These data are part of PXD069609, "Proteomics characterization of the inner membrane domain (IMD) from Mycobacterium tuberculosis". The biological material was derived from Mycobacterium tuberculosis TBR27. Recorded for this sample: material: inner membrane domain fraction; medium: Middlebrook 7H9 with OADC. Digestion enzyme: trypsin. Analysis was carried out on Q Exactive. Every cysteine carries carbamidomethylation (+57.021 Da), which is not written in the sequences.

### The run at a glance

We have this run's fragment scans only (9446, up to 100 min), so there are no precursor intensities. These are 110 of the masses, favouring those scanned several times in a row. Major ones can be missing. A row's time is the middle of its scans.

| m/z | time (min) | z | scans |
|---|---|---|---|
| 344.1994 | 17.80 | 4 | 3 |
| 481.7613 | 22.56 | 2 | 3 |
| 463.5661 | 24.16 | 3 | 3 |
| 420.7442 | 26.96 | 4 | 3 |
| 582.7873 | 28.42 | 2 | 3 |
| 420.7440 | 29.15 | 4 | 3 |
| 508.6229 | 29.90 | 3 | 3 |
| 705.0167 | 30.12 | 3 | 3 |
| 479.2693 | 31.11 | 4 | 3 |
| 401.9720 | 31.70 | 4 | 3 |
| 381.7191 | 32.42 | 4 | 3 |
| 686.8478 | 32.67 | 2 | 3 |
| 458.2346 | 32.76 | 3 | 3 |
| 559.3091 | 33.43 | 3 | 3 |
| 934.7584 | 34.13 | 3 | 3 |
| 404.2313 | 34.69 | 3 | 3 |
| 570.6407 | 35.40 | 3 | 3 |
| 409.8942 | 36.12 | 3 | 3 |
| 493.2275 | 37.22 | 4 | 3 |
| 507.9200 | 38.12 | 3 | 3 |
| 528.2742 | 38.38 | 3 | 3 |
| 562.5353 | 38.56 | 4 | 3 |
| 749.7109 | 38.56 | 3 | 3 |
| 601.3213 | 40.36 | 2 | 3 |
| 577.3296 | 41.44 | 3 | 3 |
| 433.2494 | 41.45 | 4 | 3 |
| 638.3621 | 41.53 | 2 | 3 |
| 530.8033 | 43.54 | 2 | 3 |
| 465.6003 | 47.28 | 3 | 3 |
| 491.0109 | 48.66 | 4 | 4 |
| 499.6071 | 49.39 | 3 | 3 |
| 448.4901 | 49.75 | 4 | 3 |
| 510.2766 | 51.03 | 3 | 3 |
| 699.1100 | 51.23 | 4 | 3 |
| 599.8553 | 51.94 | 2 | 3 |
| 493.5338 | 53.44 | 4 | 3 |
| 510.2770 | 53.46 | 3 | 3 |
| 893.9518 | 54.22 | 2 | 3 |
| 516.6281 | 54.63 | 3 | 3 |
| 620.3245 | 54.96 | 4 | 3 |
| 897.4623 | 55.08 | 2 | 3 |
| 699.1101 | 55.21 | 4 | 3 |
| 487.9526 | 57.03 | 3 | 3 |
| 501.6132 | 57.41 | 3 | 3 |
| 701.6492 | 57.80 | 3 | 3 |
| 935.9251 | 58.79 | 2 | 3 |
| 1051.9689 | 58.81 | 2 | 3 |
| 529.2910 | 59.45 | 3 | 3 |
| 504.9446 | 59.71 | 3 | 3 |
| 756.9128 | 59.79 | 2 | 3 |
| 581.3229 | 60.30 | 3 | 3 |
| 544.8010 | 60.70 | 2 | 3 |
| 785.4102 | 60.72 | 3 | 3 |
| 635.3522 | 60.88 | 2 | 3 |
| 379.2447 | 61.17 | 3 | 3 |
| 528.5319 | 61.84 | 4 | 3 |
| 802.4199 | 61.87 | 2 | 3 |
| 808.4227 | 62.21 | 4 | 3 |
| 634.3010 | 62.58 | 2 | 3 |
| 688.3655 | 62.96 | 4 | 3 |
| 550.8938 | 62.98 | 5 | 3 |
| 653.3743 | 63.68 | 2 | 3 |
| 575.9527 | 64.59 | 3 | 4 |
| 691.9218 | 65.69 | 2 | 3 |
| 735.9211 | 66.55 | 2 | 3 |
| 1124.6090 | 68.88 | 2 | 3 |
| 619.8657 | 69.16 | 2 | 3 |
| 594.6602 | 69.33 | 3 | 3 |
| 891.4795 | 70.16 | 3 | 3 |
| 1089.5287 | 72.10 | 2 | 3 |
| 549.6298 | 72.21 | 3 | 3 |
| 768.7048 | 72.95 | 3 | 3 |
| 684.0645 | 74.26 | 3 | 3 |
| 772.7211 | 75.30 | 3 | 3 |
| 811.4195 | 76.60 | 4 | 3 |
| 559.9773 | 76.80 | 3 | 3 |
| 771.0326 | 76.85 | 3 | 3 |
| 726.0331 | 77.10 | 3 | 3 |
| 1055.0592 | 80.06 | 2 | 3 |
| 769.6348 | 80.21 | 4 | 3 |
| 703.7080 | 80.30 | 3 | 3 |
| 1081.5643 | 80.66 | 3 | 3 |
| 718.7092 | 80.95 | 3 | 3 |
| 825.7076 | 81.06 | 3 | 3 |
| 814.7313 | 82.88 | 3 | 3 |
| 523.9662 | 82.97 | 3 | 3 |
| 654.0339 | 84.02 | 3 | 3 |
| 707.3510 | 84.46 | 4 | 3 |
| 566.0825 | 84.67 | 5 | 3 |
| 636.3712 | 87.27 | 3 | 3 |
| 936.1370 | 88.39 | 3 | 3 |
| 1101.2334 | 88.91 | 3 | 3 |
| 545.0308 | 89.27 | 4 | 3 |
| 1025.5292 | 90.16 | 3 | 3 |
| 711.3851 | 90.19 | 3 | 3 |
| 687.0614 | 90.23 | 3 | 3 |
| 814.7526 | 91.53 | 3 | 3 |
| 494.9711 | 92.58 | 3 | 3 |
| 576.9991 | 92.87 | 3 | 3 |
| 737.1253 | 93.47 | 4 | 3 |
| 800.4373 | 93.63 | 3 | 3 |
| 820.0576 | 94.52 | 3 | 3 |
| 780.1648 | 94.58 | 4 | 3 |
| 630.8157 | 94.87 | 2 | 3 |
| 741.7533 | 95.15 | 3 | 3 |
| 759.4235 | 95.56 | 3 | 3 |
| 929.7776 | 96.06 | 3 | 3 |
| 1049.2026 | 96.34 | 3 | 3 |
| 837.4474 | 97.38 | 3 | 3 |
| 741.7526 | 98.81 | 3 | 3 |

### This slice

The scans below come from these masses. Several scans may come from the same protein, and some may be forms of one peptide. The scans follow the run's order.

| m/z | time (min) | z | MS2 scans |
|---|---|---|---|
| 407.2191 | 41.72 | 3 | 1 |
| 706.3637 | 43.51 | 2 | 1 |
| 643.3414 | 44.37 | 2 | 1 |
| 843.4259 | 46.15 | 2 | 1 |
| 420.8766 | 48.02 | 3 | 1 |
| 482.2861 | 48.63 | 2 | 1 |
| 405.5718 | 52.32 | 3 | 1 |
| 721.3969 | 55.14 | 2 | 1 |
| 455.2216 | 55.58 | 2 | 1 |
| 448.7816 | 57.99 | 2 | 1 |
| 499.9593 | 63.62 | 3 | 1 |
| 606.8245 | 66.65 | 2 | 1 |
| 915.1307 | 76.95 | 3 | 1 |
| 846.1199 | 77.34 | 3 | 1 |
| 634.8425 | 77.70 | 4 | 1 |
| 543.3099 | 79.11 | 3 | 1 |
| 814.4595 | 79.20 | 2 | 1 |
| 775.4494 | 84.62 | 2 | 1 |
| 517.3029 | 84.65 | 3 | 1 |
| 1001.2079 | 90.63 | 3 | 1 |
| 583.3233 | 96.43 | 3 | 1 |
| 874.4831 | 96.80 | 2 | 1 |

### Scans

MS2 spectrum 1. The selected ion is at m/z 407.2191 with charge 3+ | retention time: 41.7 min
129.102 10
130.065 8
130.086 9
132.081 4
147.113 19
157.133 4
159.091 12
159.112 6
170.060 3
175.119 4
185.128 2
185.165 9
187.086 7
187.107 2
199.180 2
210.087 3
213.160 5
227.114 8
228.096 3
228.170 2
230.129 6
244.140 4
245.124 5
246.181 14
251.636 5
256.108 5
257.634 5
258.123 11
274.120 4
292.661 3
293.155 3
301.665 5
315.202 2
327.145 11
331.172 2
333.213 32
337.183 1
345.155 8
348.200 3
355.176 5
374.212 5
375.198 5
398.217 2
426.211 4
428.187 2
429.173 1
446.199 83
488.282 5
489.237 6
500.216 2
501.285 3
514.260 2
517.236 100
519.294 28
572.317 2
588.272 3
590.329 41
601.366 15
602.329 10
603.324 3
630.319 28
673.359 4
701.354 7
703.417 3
Call: SRSDALAWSVK - firm
Peaks accounted for:
  147.113 y1
  246.181 y2
  333.213 y3
  519.294 y4
  590.329 y5
  703.417 y6
  244.140 b2
  331.172 b3
  446.199 b4
  517.236 b5
  630.319 b6
  701.354 b7
  129.102 y1-H2O
  130.086 y1-NH3
  228.170 y2-H2O
  315.202 y3-H2O
  501.285 y4-H2O
  251.636 y4-NH3²⁺
  572.317 y5-H2O
  227.114 b2-NH3
  428.187 b4-H2O
  429.173 b4-NH3
  489.237 a5
  602.329 a6
  673.359 a7
  157.133 internal AL-CO
  159.112 internal SV-CO
  185.128 internal AL
  187.107 internal SV
  230.129 internal AW-CO
  256.108 internal WS-H2O
  258.123 internal AW
  274.120 internal WS
  327.145 internal AWS-H2O
  345.155 internal AWS
  159.091 imm. W
  603.324 a6 13C

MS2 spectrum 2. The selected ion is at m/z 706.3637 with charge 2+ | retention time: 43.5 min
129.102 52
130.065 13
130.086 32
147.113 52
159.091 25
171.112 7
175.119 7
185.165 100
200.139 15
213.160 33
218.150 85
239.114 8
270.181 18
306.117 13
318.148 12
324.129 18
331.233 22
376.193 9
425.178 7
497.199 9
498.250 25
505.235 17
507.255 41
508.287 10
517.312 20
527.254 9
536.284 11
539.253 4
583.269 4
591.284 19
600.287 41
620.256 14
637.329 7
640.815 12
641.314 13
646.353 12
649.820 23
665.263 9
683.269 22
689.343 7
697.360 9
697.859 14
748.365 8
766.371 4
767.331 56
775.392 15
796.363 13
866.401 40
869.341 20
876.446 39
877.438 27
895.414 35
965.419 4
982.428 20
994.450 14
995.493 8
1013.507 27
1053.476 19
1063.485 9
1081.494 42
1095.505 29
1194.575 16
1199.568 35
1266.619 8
Call: LVGEHTEEWLAK - firm
Peaks accounted for:
  147.113 y1
  218.150 y2
  331.233 y3
  517.312 y4
  646.353 y5
  775.392 y6
  876.446 y7
  1013.507 y8
  507.255 y8²⁺
  1199.568 y10
  600.287 y10²⁺
  649.820 y11²⁺
  213.160 b2
  270.181 b3
  536.284 b5
  637.329 b6
  766.371 b7
  895.414 b8
  1081.494 b9
  1194.575 b10
  129.102 y1-H2O
  130.086 y1-NH3
  200.139 y2-H2O
  995.493 y8-H2O
  498.250 y8-H2O²⁺
  591.284 y10-H2O²⁺
  640.815 y11-H2O²⁺
  641.314 y11-NH3²⁺
  748.365 b7-H2O
  1063.485 b9-H2O
  185.165 a2
  508.287 a5
  697.360 precursor-H2O²⁺
  239.114 internal HT
  306.117 internal GEH-H2O
  324.129 internal GEH
  425.178 internal GEHT
  497.199 internal EHTE
  159.091 imm. W
  697.859 precursor-H2O²⁺ 13C
  877.438 y7 13C

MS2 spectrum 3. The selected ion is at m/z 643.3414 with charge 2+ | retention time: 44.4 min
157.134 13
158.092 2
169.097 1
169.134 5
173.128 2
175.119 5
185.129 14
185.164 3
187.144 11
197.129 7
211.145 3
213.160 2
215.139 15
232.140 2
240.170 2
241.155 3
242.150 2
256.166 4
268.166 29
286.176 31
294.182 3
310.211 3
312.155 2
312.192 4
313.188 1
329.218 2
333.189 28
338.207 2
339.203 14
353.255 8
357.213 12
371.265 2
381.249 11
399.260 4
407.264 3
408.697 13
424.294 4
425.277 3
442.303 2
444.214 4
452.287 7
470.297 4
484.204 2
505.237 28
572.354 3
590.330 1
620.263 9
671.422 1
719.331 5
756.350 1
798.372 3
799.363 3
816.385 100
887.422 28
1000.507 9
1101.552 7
Call: ALTLAPVDGDTGR - firm
Peaks accounted for:
  175.119 y1
  232.140 y2
  333.189 y3
  505.237 y5
  620.263 y6
  719.331 y7
  816.385 y8
  408.697 y8²⁺
  887.422 y9
  444.214 y9²⁺
  1000.507 y10
  1101.552 y11
  185.129 b2
  286.176 b3
  399.260 b4
  470.297 b5
  158.092 y1-NH3
  798.372 y8-H2O
  799.363 y8-NH3
  268.166 b3-H2O
  381.249 b4-H2O
  452.287 b5-H2O
  157.134 a2
  371.265 a4
  442.303 a5
  169.097 internal AP
  169.134 internal PV-CO
  187.144 internal LT-CO
  197.129 internal PV
  215.139 internal LT
  312.155 internal PVD
  484.204 internal PVDGD

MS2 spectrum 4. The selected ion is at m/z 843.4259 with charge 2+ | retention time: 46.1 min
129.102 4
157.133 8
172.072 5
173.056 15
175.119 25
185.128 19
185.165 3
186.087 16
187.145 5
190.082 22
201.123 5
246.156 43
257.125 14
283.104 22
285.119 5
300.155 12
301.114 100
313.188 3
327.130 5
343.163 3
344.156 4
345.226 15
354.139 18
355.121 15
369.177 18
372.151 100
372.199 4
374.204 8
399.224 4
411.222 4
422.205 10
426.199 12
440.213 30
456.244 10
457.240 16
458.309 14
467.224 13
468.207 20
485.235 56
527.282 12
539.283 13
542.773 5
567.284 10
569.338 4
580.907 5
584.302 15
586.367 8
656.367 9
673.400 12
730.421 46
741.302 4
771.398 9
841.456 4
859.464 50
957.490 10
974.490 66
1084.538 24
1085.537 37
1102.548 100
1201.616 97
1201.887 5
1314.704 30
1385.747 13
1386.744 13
Call: DGQALVQDEGSQLVAR - firm
Peaks accounted for:
  175.119 y1
  246.156 y2
  345.226 y3
  458.309 y4
  586.367 y5
  673.400 y6
  730.421 y7
  859.464 y8
  974.490 y9
  1102.548 y10
  1201.616 y11
  1314.704 y12
  1385.747 y13
  173.056 b2
  301.114 b3
  372.151 b4
  485.235 b5
  584.302 b6
  569.338 y5-NH3
  656.367 y6-NH3
  841.456 y8-H2O
  1084.538 y10-H2O
  542.773 y10-H2O²⁺
  283.104 b3-H2O
  354.139 b4-H2O
  355.121 b4-NH3
  467.224 b5-H2O
  468.207 b5-NH3
  344.156 a4
  457.240 a5
  157.133 internal AL-CO
  185.128 internal AL
  186.087 internal GQ
  257.125 internal GQA
  313.188 internal QAL
  343.163 internal VQD
  456.244 internal LVQD
  1386.744 y13 13C

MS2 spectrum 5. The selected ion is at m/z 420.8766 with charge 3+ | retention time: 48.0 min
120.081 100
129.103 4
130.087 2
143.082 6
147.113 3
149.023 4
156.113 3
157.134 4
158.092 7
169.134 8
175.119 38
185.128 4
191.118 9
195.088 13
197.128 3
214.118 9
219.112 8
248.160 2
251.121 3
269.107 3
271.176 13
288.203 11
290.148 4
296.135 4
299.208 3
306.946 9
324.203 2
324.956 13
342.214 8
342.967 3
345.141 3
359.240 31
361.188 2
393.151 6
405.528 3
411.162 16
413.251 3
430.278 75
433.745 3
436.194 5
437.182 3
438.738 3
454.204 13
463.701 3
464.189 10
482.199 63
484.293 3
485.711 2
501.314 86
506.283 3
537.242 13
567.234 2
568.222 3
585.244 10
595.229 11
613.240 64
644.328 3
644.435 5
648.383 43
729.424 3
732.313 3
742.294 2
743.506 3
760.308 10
Call: HGTDAMFAAALR - firm
Peaks accounted for:
  175.119 y1
  288.203 y2
  359.240 y3
  430.278 y4
  501.314 y5
  648.383 y6
  195.088 b2
  296.135 b3
  411.162 b4
  482.199 b5
  613.240 b6
  760.308 b7
  158.092 y1-NH3
  271.176 y2-NH3
  342.214 y3-NH3
  413.251 y4-NH3
  484.293 y5-NH3
  393.151 b4-H2O
  464.189 b5-H2O
  595.229 b6-H2O
  742.294 b7-H2O
  454.204 a5
  585.244 a6
  732.313 a7
  143.082 internal AA
  157.134 internal AL-CO
  185.128 internal AL
  191.118 internal FA-CO
  214.118 internal AAA
  219.112 internal FA
  290.148 internal FAA
  345.141 internal GTDA
  361.188 internal FAAA
  120.081 imm. F

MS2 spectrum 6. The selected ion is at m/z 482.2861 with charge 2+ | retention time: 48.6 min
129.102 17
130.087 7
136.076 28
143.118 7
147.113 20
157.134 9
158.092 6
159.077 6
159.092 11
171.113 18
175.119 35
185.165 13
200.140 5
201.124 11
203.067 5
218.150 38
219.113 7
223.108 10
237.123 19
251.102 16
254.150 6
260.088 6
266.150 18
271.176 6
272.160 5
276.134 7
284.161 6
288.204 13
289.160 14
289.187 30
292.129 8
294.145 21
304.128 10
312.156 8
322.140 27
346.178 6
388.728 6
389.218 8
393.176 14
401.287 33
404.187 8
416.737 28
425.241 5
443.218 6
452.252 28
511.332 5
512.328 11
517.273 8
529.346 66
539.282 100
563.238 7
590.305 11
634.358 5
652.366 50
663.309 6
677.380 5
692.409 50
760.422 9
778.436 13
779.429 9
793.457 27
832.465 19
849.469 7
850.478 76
Call: LGTYQLLR - firm
Peaks accounted for:
  175.119 y1
  288.204 y2
  401.287 y3
  529.346 y4
  692.409 y5
  793.457 y6
  850.478 y7
  171.113 b2
  272.160 b3
  158.092 y1-NH3
  271.176 y2-NH3
  511.332 y4-H2O
  832.465 y7-H2O
  416.737 y7-H2O²⁺
  254.150 b3-H2O
  143.118 a2
  159.077 internal GT
  292.129 internal YQ
  304.128 internal GTY-H2O
  322.140 internal GTY
  393.176 internal TYQ
  136.076 imm. Y

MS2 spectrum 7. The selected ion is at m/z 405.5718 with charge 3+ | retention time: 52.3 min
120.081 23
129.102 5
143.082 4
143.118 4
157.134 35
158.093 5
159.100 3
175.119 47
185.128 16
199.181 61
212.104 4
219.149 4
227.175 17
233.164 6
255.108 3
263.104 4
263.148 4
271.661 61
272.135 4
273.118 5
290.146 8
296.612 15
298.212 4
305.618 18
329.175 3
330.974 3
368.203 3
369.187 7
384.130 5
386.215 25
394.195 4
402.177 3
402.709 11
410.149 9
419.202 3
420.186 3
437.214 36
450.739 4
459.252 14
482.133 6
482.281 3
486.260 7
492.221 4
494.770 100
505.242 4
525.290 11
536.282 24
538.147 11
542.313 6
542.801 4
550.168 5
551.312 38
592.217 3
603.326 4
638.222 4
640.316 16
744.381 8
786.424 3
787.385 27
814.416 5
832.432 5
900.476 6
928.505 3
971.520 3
Call: LLALFDRPNR - firm
Peaks accounted for:
  175.119 y1
  386.215 y3
  542.313 y4
  271.661 y4²⁺
  329.175 y5²⁺
  402.709 y6²⁺
  459.252 y7²⁺
  494.770 y8²⁺
  551.312 y9²⁺
  227.175 b2
  298.212 b3
  158.093 y1-NH3
  272.135 y2-NH3
  368.203 y3-H2O
  369.187 y3-NH3
  525.290 y4-NH3
  263.148 y4-NH3²⁺
  640.316 y5-NH3
  787.385 y6-NH3
  394.195 y6-NH3²⁺
  900.476 y7-NH3
  450.739 y7-NH3²⁺
  486.260 y8-NH3²⁺
  542.801 y9-NH3²⁺
  199.181 a2
  157.134 internal LA-CO
  185.128 internal LA
  212.104 internal PN
  263.104 internal FD
  419.202 internal FDR
  120.081 imm. F

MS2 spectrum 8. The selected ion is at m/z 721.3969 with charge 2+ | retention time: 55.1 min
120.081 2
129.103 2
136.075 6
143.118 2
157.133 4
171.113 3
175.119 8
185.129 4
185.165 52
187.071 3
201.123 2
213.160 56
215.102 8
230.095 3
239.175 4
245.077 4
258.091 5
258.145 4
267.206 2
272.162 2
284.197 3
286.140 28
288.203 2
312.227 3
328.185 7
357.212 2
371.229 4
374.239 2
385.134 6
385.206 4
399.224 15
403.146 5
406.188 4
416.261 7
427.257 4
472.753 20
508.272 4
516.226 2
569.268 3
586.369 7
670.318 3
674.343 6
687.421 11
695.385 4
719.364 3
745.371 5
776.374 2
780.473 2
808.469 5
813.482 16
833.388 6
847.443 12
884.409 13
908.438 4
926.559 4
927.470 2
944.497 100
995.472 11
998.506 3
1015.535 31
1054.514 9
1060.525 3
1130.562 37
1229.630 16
Call: VLVDAPCTGLGALR - firm
Peaks accounted for:
  175.119 y1
  288.203 y2
  416.261 y4
  586.369 y6
  687.421 y7
  847.443 y8
  944.497 y9
  472.753 y9²⁺
  1015.535 y10
  508.272 y10²⁺
  1130.562 y11
  1229.630 y12
  213.160 b2
  312.227 b3
  427.257 b4
  927.470 y9-NH3
  998.506 y10-NH3
  185.165 a2
  143.118 internal GL-CO
  157.133 internal AL-CO
  171.113 internal GL
  185.129 internal AL
  187.071 internal DA
  215.102 internal VD
  230.095 internal PC-CO
  258.091 internal PC
  272.162 internal TGL
  286.140 internal VDA
  328.185 internal LVD
  399.224 internal LVDA
Further peaks fit a co-eluting peptide: RPAEDTVDIGISYASHQFR/3 at m/z 721.36, with b5 569.268, b6 670.318, y5 674.343, y6 745.371, b8 884.409, y7 908.438, y8 995.472, b10 1054.514

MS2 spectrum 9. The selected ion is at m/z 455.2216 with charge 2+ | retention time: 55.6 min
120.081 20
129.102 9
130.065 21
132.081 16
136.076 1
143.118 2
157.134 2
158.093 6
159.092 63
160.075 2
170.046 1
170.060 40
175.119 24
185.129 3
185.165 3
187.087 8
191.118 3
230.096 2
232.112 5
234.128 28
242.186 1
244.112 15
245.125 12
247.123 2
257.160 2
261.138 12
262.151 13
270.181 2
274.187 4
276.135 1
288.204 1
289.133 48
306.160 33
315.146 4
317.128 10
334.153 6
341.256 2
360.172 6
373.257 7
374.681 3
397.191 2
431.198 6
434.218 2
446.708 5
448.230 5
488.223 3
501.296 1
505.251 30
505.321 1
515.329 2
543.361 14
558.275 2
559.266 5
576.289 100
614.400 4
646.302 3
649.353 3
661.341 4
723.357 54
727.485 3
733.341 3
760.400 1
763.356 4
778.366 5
Call: WFAGWSR - firm
Peaks accounted for:
  175.119 y1
  262.151 y2
  448.230 y3
  505.251 y4
  576.289 y5
  723.357 y6
  334.153 b2
  158.093 y1-NH3
  245.125 y2-NH3
  488.223 y4-NH3
  558.275 y5-H2O
  559.266 y5-NH3
  306.160 a2
  446.708 precursor-NH3²⁺
  244.112 internal GW
  276.135 internal FAG
  315.146 internal AGW
  120.081 imm. F
  159.092 imm. W

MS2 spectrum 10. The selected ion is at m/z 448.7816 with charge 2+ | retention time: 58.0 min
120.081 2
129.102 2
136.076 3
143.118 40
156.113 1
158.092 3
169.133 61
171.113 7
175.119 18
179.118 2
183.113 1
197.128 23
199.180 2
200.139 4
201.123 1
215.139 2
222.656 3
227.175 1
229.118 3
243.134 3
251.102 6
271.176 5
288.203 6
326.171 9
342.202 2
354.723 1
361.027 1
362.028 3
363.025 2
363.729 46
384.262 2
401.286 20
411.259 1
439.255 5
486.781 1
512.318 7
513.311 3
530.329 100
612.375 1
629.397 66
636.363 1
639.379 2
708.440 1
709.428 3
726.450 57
Call: GLPVELLR - firm
Peaks accounted for:
  175.119 y1
  288.203 y2
  401.286 y3
  530.329 y4
  629.397 y5
  726.450 y6
  363.729 y6²⁺
  171.113 b2
  158.092 y1-NH3
  271.176 y2-NH3
  384.262 y3-NH3
  512.318 y4-H2O
  612.375 y5-NH3
  708.440 y6-H2O
  709.428 y6-NH3
  354.723 y6-H2O²⁺
  143.118 a2
  169.133 internal PV-CO
  197.128 internal PV
  199.180 internal LL-CO
  201.123 internal VE-CO
  215.139 internal EL-CO
  227.175 internal LL
  229.118 internal VE
  243.134 internal EL
  326.171 internal PVE
  342.202 internal VEL
  439.255 internal LPVE

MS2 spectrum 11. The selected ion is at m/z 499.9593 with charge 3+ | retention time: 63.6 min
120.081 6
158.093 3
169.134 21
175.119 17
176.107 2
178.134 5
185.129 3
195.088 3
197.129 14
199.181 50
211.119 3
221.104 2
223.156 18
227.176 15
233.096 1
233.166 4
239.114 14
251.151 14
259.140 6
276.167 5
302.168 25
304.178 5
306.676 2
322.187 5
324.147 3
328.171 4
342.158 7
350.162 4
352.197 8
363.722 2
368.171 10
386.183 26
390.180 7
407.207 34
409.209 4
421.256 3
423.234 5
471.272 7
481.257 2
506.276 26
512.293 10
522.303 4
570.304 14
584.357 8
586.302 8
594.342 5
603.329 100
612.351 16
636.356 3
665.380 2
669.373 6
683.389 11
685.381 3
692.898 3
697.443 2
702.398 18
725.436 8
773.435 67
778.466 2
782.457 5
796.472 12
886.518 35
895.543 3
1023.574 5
Call: ILFTHIAVPVMTR - firm
Peaks accounted for:
  175.119 y1
  276.167 y2
  407.207 y3
  506.276 y4
  603.329 y5
  302.168 y5²⁺
  702.398 y6
  773.435 y7
  886.518 y8
  1023.574 y9
  512.293 y9²⁺
  636.356 y11²⁺
  692.898 y12²⁺
  227.176 b2
  612.351 b5
  306.676 b5²⁺
  725.436 b6
  796.472 b7
  895.543 b8
  158.093 y1-NH3
  259.140 y2-NH3
  390.180 y3-NH3
  586.302 y5-NH3
  594.342 b5-H2O
  778.466 b7-H2O
  199.181 a2
  584.357 a5
  697.443 a6
  169.134 internal VP-CO
  185.129 internal IA
  197.129 internal VP
  211.119 internal TH-CO
  221.104 internal TH-H2O
  223.156 internal HI-CO
  233.096 internal MT
  239.114 internal TH
  251.151 internal HI
  322.187 internal HIA
  328.171 internal PVM
  352.197 internal THI
  368.171 internal FTH-H2O
  386.183 internal FTH
  421.256 internal HIAV
  423.234 internal THIA
  120.081 imm. F

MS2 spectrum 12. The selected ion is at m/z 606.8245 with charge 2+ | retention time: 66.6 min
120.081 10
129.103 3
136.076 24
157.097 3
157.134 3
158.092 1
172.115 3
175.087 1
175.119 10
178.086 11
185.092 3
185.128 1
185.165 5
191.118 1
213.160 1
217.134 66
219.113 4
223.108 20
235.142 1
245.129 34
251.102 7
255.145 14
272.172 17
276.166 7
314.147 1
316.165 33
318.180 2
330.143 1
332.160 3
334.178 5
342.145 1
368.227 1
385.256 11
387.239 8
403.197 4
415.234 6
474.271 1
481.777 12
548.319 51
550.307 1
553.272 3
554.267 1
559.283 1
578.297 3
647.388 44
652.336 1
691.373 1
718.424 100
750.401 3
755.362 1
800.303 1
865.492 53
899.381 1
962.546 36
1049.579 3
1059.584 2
Call: YSPFAVYLPR - firm
Peaks accounted for:
  175.119 y1
  272.172 y2
  385.256 y3
  548.319 y4
  647.388 y5
  718.424 y6
  865.492 y7
  962.546 y8
  481.777 y8²⁺
  1049.579 y9
  251.102 b2
  158.092 y1-NH3
  255.145 y2-NH3
  368.227 y3-NH3
  330.143 b3-H2O
  223.108 a2
  157.097 internal SP-CO
  185.092 internal SP
  191.118 internal FA-CO
  217.134 internal PF-CO
  219.113 internal FA
  245.129 internal PF
  314.147 internal SPF-H2O
  316.165 internal PFA
  318.180 internal FAV
  332.160 internal SPF
  334.178 internal AVY
  403.197 internal SPFA
  415.234 internal PFAV
  578.297 internal PFAVY
  691.373 internal PFAVYL
  120.081 imm. F
  136.076 imm. Y

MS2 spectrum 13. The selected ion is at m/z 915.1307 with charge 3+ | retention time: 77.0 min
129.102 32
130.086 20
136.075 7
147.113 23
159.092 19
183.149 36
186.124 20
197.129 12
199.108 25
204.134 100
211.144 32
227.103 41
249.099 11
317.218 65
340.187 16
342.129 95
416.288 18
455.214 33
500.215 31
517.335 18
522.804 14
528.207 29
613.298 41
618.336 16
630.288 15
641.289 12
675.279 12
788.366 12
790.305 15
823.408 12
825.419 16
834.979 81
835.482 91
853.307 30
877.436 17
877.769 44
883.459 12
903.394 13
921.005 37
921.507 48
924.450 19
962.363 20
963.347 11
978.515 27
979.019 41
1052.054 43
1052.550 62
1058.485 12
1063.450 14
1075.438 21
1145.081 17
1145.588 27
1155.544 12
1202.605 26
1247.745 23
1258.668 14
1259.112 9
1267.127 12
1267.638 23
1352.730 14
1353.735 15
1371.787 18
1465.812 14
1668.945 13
Call: LPEDWFDGDPTVIVDREEITVIGK - firm
Peaks accounted for:
  147.113 y1
  204.134 y2
  317.218 y3
  416.288 y4
  517.335 y5
  522.804 y9²⁺
  1371.787 y12
  1668.945 y15
  834.979 y15²⁺
  921.005 y17²⁺
  978.515 y18²⁺
  1052.054 y19²⁺
  1145.081 y20²⁺
  1202.605 y21²⁺
  1267.127 y22²⁺
  877.436 y23³⁺
  211.144 b2
  340.187 b3
  455.214 b4
  641.289 b5
  788.366 b6
  903.394 b7
  1075.438 b9
  129.102 y1-H2O
  130.086 y1-NH3
  186.124 y2-H2O
  1155.544 b20-H2O²⁺
  183.149 a2
  613.298 a5
  199.108 internal PT
  227.103 internal PE
  342.129 internal PED
  528.207 internal PEDW
  675.279 internal PEDWF
  790.305 internal PEDWFD
  159.092 imm. W
  835.482 y15²⁺ 13C
  877.769 y23³⁺ 13C
  921.507 y17²⁺ 13C
  979.019 y18²⁺ 13C
  1052.550 y19²⁺ 13C
  1145.588 y20²⁺ 13C
  1267.638 y22²⁺ 13C

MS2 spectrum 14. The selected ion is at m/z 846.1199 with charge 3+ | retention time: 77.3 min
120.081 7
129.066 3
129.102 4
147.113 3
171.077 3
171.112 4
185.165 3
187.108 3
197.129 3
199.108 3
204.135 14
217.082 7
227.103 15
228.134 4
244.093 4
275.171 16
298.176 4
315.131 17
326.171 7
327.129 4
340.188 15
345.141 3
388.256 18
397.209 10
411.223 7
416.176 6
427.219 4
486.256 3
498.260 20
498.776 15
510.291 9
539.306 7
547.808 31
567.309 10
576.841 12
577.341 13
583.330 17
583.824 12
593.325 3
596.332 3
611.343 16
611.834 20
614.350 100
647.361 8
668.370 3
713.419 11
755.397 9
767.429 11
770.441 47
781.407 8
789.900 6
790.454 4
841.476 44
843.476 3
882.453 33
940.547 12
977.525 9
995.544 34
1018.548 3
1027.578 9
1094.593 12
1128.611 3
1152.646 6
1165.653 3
Call: TPVEAIGVDLVAGADTSVAGVPELAGK - firm
Peaks accounted for:
  147.113 y1
  204.135 y2
  275.171 y3
  388.256 y4
  614.350 y6
  713.419 y7
  770.441 y8
  841.476 y9
  940.547 y10
  1027.578 y11
  199.108 b2
  298.176 b3
  427.219 b4
  498.260 b5
  611.343 b6
  767.429 b8
  882.453 b9
  995.544 b10
  1165.653 b12
  129.102 y1-H2O
  187.108 y2-NH3
  593.325 b6-H2O
  977.525 b10-H2O
  171.112 a2
  129.066 internal AG
  197.129 internal PV
  217.082 internal DT
  227.103 internal PE
  228.134 internal VAG
  244.093 internal GAD
  315.131 internal AGAD
  326.171 internal PVE
  340.188 internal PEL
  345.141 internal GADT
  397.209 internal PVEA
  411.223 internal PELA
  510.291 internal PVEAI
  567.309 internal PVEAIG

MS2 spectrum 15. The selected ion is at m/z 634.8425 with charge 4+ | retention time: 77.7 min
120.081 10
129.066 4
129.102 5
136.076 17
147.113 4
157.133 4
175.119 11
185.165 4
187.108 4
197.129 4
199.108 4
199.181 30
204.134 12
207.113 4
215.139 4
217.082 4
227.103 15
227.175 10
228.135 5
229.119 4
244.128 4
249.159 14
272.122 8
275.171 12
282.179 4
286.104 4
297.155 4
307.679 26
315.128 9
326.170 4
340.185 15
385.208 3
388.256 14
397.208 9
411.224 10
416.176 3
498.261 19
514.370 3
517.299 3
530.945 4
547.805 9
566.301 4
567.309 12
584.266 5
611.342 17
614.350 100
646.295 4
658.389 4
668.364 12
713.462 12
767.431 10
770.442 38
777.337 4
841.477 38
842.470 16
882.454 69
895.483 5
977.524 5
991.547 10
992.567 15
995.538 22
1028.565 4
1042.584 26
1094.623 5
The same neutral mass as scan 14, in a different charge state and at about the same time. The peaks in common include that scan's b10, y1, y2, y3, y4, y6, y8 and y9.
Call: TPVEAIGVDLVAGADTSVAGVPELAGK - firm
Peaks accounted for:
  147.113 y1
  204.134 y2
  275.171 y3
  388.256 y4
  517.299 y5
  614.350 y6
  307.679 y6²⁺
  770.442 y8
  841.477 y9
  199.108 b2
  498.261 b5
  611.342 b6
  668.364 b7
  767.431 b8
  882.454 b9
  995.538 b10
  1094.623 b11
  129.102 y1-H2O
  187.108 y2-NH3
  977.524 b10-H2O
  129.066 internal AG
  197.129 internal PV
  217.082 internal DT
  227.103 internal PE
  228.135 internal VAG
  229.119 internal VE
  272.122 internal GVD
  315.128 internal AGAD
  326.170 internal PVE
  340.185 internal PEL
  385.208 internal IGVD
  397.208 internal PVEA
  411.224 internal PELA
  567.309 internal PVEAIG
  842.470 y9 13C

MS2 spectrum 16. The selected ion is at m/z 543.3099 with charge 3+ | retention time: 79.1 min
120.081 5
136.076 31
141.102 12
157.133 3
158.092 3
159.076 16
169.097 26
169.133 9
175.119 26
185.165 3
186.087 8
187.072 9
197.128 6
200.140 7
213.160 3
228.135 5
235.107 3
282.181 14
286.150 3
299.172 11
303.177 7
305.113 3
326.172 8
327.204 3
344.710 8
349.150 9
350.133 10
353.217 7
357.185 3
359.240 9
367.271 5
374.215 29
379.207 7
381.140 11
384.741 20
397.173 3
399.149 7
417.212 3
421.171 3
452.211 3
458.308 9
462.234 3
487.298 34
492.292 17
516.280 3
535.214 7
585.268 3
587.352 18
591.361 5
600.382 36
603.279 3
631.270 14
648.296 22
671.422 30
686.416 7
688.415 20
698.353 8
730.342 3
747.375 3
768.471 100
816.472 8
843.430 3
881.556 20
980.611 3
Call: DAYANLVLPALLAQR - firm
Peaks accounted for:
  175.119 y1
  303.177 y2
  374.215 y3
  487.298 y4
  600.382 y5
  671.422 y6
  768.471 y7
  384.741 y7²⁺
  881.556 y8
  187.072 b2
  350.133 b3
  421.171 b4
  535.214 b5
  648.296 b6
  158.092 y1-NH3
  286.150 y2-NH3
  357.185 y3-NH3
  631.270 b6-NH3
  730.342 b7-NH3
  843.430 b8-NH3
  159.076 a2
  141.102 internal PA-CO
  169.097 internal PA
  185.165 internal LV-CO
  186.087 internal AN
  200.140 internal NL-CO
  213.160 internal LV
  228.135 internal NL
  235.107 internal AY
  282.181 internal LPA
  299.172 internal ANL
  327.204 internal NLV
  349.150 internal YAN
  462.234 internal YANL
  136.076 imm. Y

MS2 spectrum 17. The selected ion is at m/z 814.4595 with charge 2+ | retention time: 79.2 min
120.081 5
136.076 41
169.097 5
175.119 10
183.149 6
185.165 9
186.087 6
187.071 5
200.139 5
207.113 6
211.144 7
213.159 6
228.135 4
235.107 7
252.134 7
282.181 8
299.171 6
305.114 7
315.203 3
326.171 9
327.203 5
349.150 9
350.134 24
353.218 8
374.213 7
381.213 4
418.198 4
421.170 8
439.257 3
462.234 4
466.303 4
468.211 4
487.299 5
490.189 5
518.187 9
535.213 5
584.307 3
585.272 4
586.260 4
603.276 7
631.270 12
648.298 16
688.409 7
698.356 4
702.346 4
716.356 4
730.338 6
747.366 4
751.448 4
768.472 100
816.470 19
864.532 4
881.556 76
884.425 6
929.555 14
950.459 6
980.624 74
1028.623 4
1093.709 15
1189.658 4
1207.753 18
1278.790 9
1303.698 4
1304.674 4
The same neutral mass as scan 16, at another charge and at about the same time. Recurring here: that scan's b4, b5, b6, y1, y3, y4, y7 and y8.
Call: DAYANLVLPALLAQR - firm
Peaks accounted for:
  175.119 y1
  374.213 y3
  487.299 y4
  768.472 y7
  881.556 y8
  980.624 y9
  1093.709 y10
  1207.753 y11
  1278.790 y12
  187.071 b2
  350.134 b3
  421.170 b4
  535.213 b5
  648.298 b6
  747.366 b7
  751.448 y7-NH3
  864.532 y8-NH3
  518.187 b5-NH3
  631.270 b6-NH3
  730.338 b7-NH3
  169.097 internal PA
  183.149 internal LP-CO
  185.165 internal LV-CO
  186.087 internal AN
  200.139 internal NL-CO
  207.113 internal AY-CO
  211.144 internal LP
  213.159 internal LV
  228.135 internal NL
  235.107 internal AY
  282.181 internal LPA
  299.171 internal ANL
  327.203 internal NLV
  349.150 internal YAN
  462.234 internal YANL
  466.303 internal PALLA
  136.076 imm. Y

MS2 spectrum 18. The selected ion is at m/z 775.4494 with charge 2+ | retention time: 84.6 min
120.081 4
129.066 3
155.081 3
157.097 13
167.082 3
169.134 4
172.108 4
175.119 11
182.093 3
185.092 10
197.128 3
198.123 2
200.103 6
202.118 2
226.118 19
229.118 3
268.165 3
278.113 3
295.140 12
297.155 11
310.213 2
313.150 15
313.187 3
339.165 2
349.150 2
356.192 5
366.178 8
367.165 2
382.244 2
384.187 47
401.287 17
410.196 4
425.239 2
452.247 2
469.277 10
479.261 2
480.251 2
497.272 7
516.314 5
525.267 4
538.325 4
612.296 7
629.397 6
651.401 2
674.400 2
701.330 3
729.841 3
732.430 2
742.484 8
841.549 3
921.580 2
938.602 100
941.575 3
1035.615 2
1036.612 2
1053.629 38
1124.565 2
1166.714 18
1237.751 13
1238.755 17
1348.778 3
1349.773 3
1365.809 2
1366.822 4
Call: SPQAIDPVLLDLLR - firm
Peaks accounted for:
  175.119 y1
  401.287 y3
  516.314 y4
  629.397 y5
  742.484 y6
  841.549 y7
  938.602 y8
  1053.629 y9
  1166.714 y10
  1237.751 y11
  1365.809 y12
  185.092 b2
  313.150 b3
  384.187 b4
  497.272 b5
  612.296 b6
  921.580 y8-NH3
  1035.615 y9-H2O
  1036.612 y9-NH3
  1348.778 y12-NH3
  674.400 y12-H2O²⁺
  167.082 b2-H2O
  295.140 b3-H2O
  366.178 b4-H2O
  367.165 b4-NH3
  479.261 b5-H2O
  157.097 a2
  356.192 a4
  469.277 a5
  169.134 internal PV-CO
  172.108 internal QA-CO
  197.128 internal PV
  198.123 internal PQ-CO
  200.103 internal QA
  226.118 internal PQ
  229.118 internal ID
  297.155 internal PQA
  310.213 internal PVL
  313.187 internal QAI
  425.239 internal IDPV
  525.267 internal PQAID
  538.325 internal PVLLD
  651.401 internal PVLLDL
  1238.755 y11 13C
  1349.773 y12-NH3 13C

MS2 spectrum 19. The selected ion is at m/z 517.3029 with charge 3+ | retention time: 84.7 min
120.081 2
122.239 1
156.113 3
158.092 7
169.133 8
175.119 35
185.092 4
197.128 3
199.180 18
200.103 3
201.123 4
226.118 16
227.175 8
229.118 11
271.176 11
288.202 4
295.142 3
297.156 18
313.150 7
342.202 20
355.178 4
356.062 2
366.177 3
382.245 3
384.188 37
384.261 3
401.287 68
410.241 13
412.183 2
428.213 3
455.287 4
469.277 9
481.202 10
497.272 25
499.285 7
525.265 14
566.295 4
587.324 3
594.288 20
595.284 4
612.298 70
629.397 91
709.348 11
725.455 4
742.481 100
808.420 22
The same neutral mass as scan 18, at another charge and at about the same time. The peaks in common include that scan's b3, b4, b5, b6, y1, y3, y5 and y6.
Call: SPQAIDPVLLDLLR - firm
Peaks accounted for:
  175.119 y1
  288.202 y2
  401.287 y3
  629.397 y5
  742.481 y6
  185.092 b2
  313.150 b3
  384.188 b4
  497.272 b5
  612.298 b6
  709.348 b7
  808.420 b8
  158.092 y1-NH3
  271.176 y2-NH3
  384.261 y3-NH3
  499.285 y4-NH3
  725.455 y6-NH3
  295.142 b3-H2O
  366.177 b4-H2O
  594.288 b6-H2O
  469.277 a5
  169.133 internal PV-CO
  197.128 internal PV
  199.180 internal LL-CO
  200.103 internal QA
  201.123 internal ID-CO
  226.118 internal PQ
  227.175 internal LL
  229.118 internal ID
  297.156 internal PQA
  342.202 internal LLD
  410.241 internal PQAI
  428.213 internal QAID
  455.287 internal LLDL
  525.265 internal PQAID
  595.284 b6-H2O 13C

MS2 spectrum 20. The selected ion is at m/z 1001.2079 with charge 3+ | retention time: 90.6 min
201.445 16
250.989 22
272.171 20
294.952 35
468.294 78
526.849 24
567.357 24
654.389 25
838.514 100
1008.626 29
Call: VMLRPEAELEGATPDGVLDGILASVPVPR - tentative
Peaks accounted for:
  272.171 y2
  468.294 y4
  567.357 y5
  654.389 y6
  838.514 y8
  1008.626 y10

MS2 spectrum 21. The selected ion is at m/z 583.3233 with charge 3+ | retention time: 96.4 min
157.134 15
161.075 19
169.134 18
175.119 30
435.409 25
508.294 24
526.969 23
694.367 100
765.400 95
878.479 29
Call: GMLTGPVTILAWSFVR - good
Peaks accounted for:
  175.119 y1
  508.294 y4
  694.367 y5
  765.400 y6
  878.479 y7
  161.075 a2

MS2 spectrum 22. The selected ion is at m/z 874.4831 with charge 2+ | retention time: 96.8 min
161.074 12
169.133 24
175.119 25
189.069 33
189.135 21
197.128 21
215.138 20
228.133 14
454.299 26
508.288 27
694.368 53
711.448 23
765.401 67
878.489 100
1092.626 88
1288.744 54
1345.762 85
Same neutral mass as scan 21, in a different charge state and at about the same time. Shared peaks include that scan's y1, y4, y5, y6 and y7.
Call: GMLTGPVTILAWSFVR - firm
Peaks accounted for:
  175.119 y1
  508.288 y4
  694.368 y5
  765.401 y6
  878.489 y7
  1092.626 y9
  1288.744 y11
  1345.762 y12
  189.069 b2
  161.074 a2
  169.133 internal PV-CO
  197.128 internal PV
  215.138 internal LT

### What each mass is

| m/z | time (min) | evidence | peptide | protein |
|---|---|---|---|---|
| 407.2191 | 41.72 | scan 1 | SRSDALAWSVK | Rv1265 |
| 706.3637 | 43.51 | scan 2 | LVGEHTEEWLAK | Rv1265 |
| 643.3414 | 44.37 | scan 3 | ALTLAPVDGDTGR | Rv1407 |
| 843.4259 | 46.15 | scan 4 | DGQALVQDEGSQLVAR | Rv1407 |
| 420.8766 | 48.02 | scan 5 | HGTDAMFAAALR | Rv1407 |
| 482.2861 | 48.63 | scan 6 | LGTYQLLR | Rv1407 |
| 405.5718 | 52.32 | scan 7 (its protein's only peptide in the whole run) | LLALFDRPNR | Transcriptional regulator (A0A655ALP1) (rests on one peptide) |
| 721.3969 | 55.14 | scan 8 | VLVDAPCTGLGALR | Rv1407 |
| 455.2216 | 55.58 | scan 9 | WFAGWSR | omt |
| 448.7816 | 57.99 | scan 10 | GLPVELLR | Rv1407 |
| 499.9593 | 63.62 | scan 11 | ILFTHIAVPVMTR | Rv1265 |
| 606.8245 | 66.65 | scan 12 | YSPFAVYLPR | Rv1407 |
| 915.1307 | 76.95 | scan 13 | LPEDWFDGDPTVIVDREEITVIGK | Rv1265 |
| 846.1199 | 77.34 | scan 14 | TPVEAIGVDLVAGADTSVAGVPELAGK | metE |
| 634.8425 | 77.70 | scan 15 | TPVEAIGVDLVAGADTSVAGVPELAGK | metE |
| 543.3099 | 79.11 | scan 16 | DAYANLVLPALLAQR | Rv1407 |
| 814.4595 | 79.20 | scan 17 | DAYANLVLPALLAQR | Rv1407 |
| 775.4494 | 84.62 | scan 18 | SPQAIDPVLLDLLR | Rv1407 |
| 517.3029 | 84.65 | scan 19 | SPQAIDPVLLDLLR | Rv1407 |
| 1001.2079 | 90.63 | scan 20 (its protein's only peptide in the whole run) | VMLRPEAELEGATPDGVLDGILASVPVPR (uncertain) | ATPase RavA (A0A045J808), if the peptide is right (rests on one peptide) |
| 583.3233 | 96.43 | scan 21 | GMLTGPVTILAWSFVR | metE |
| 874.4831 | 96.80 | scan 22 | GMLTGPVTILAWSFVR | metE |

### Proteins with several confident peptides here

- Scans 1, 2, 11 and 13: 4 peptides of Uncharacterized protein Rv1265 (Rv1265, P9WM49). These scans cover residues 73-96, 152-164 and 184-206 of its 226 residues.
- Scans 3, 4, 5, 6, 8, 10, 12, 16, 17, 18 and 19: 9 peptides of Putative methyltransferase Rv1407 (Rv1407, P9WGX3). These scans cover residues 31-45, 80-101, 223-232, 243-271, 316-323, 338-351 and 443-454 of its 457 residues.
- Scans 14, 15, 21 and 22: 2 peptides of 5-methyltetrahydropteroyltriglutamate--homocysteine methyltransferase (metE, P9WK07). These scans cover residues 261-287 and 556-571 of its 759 residues.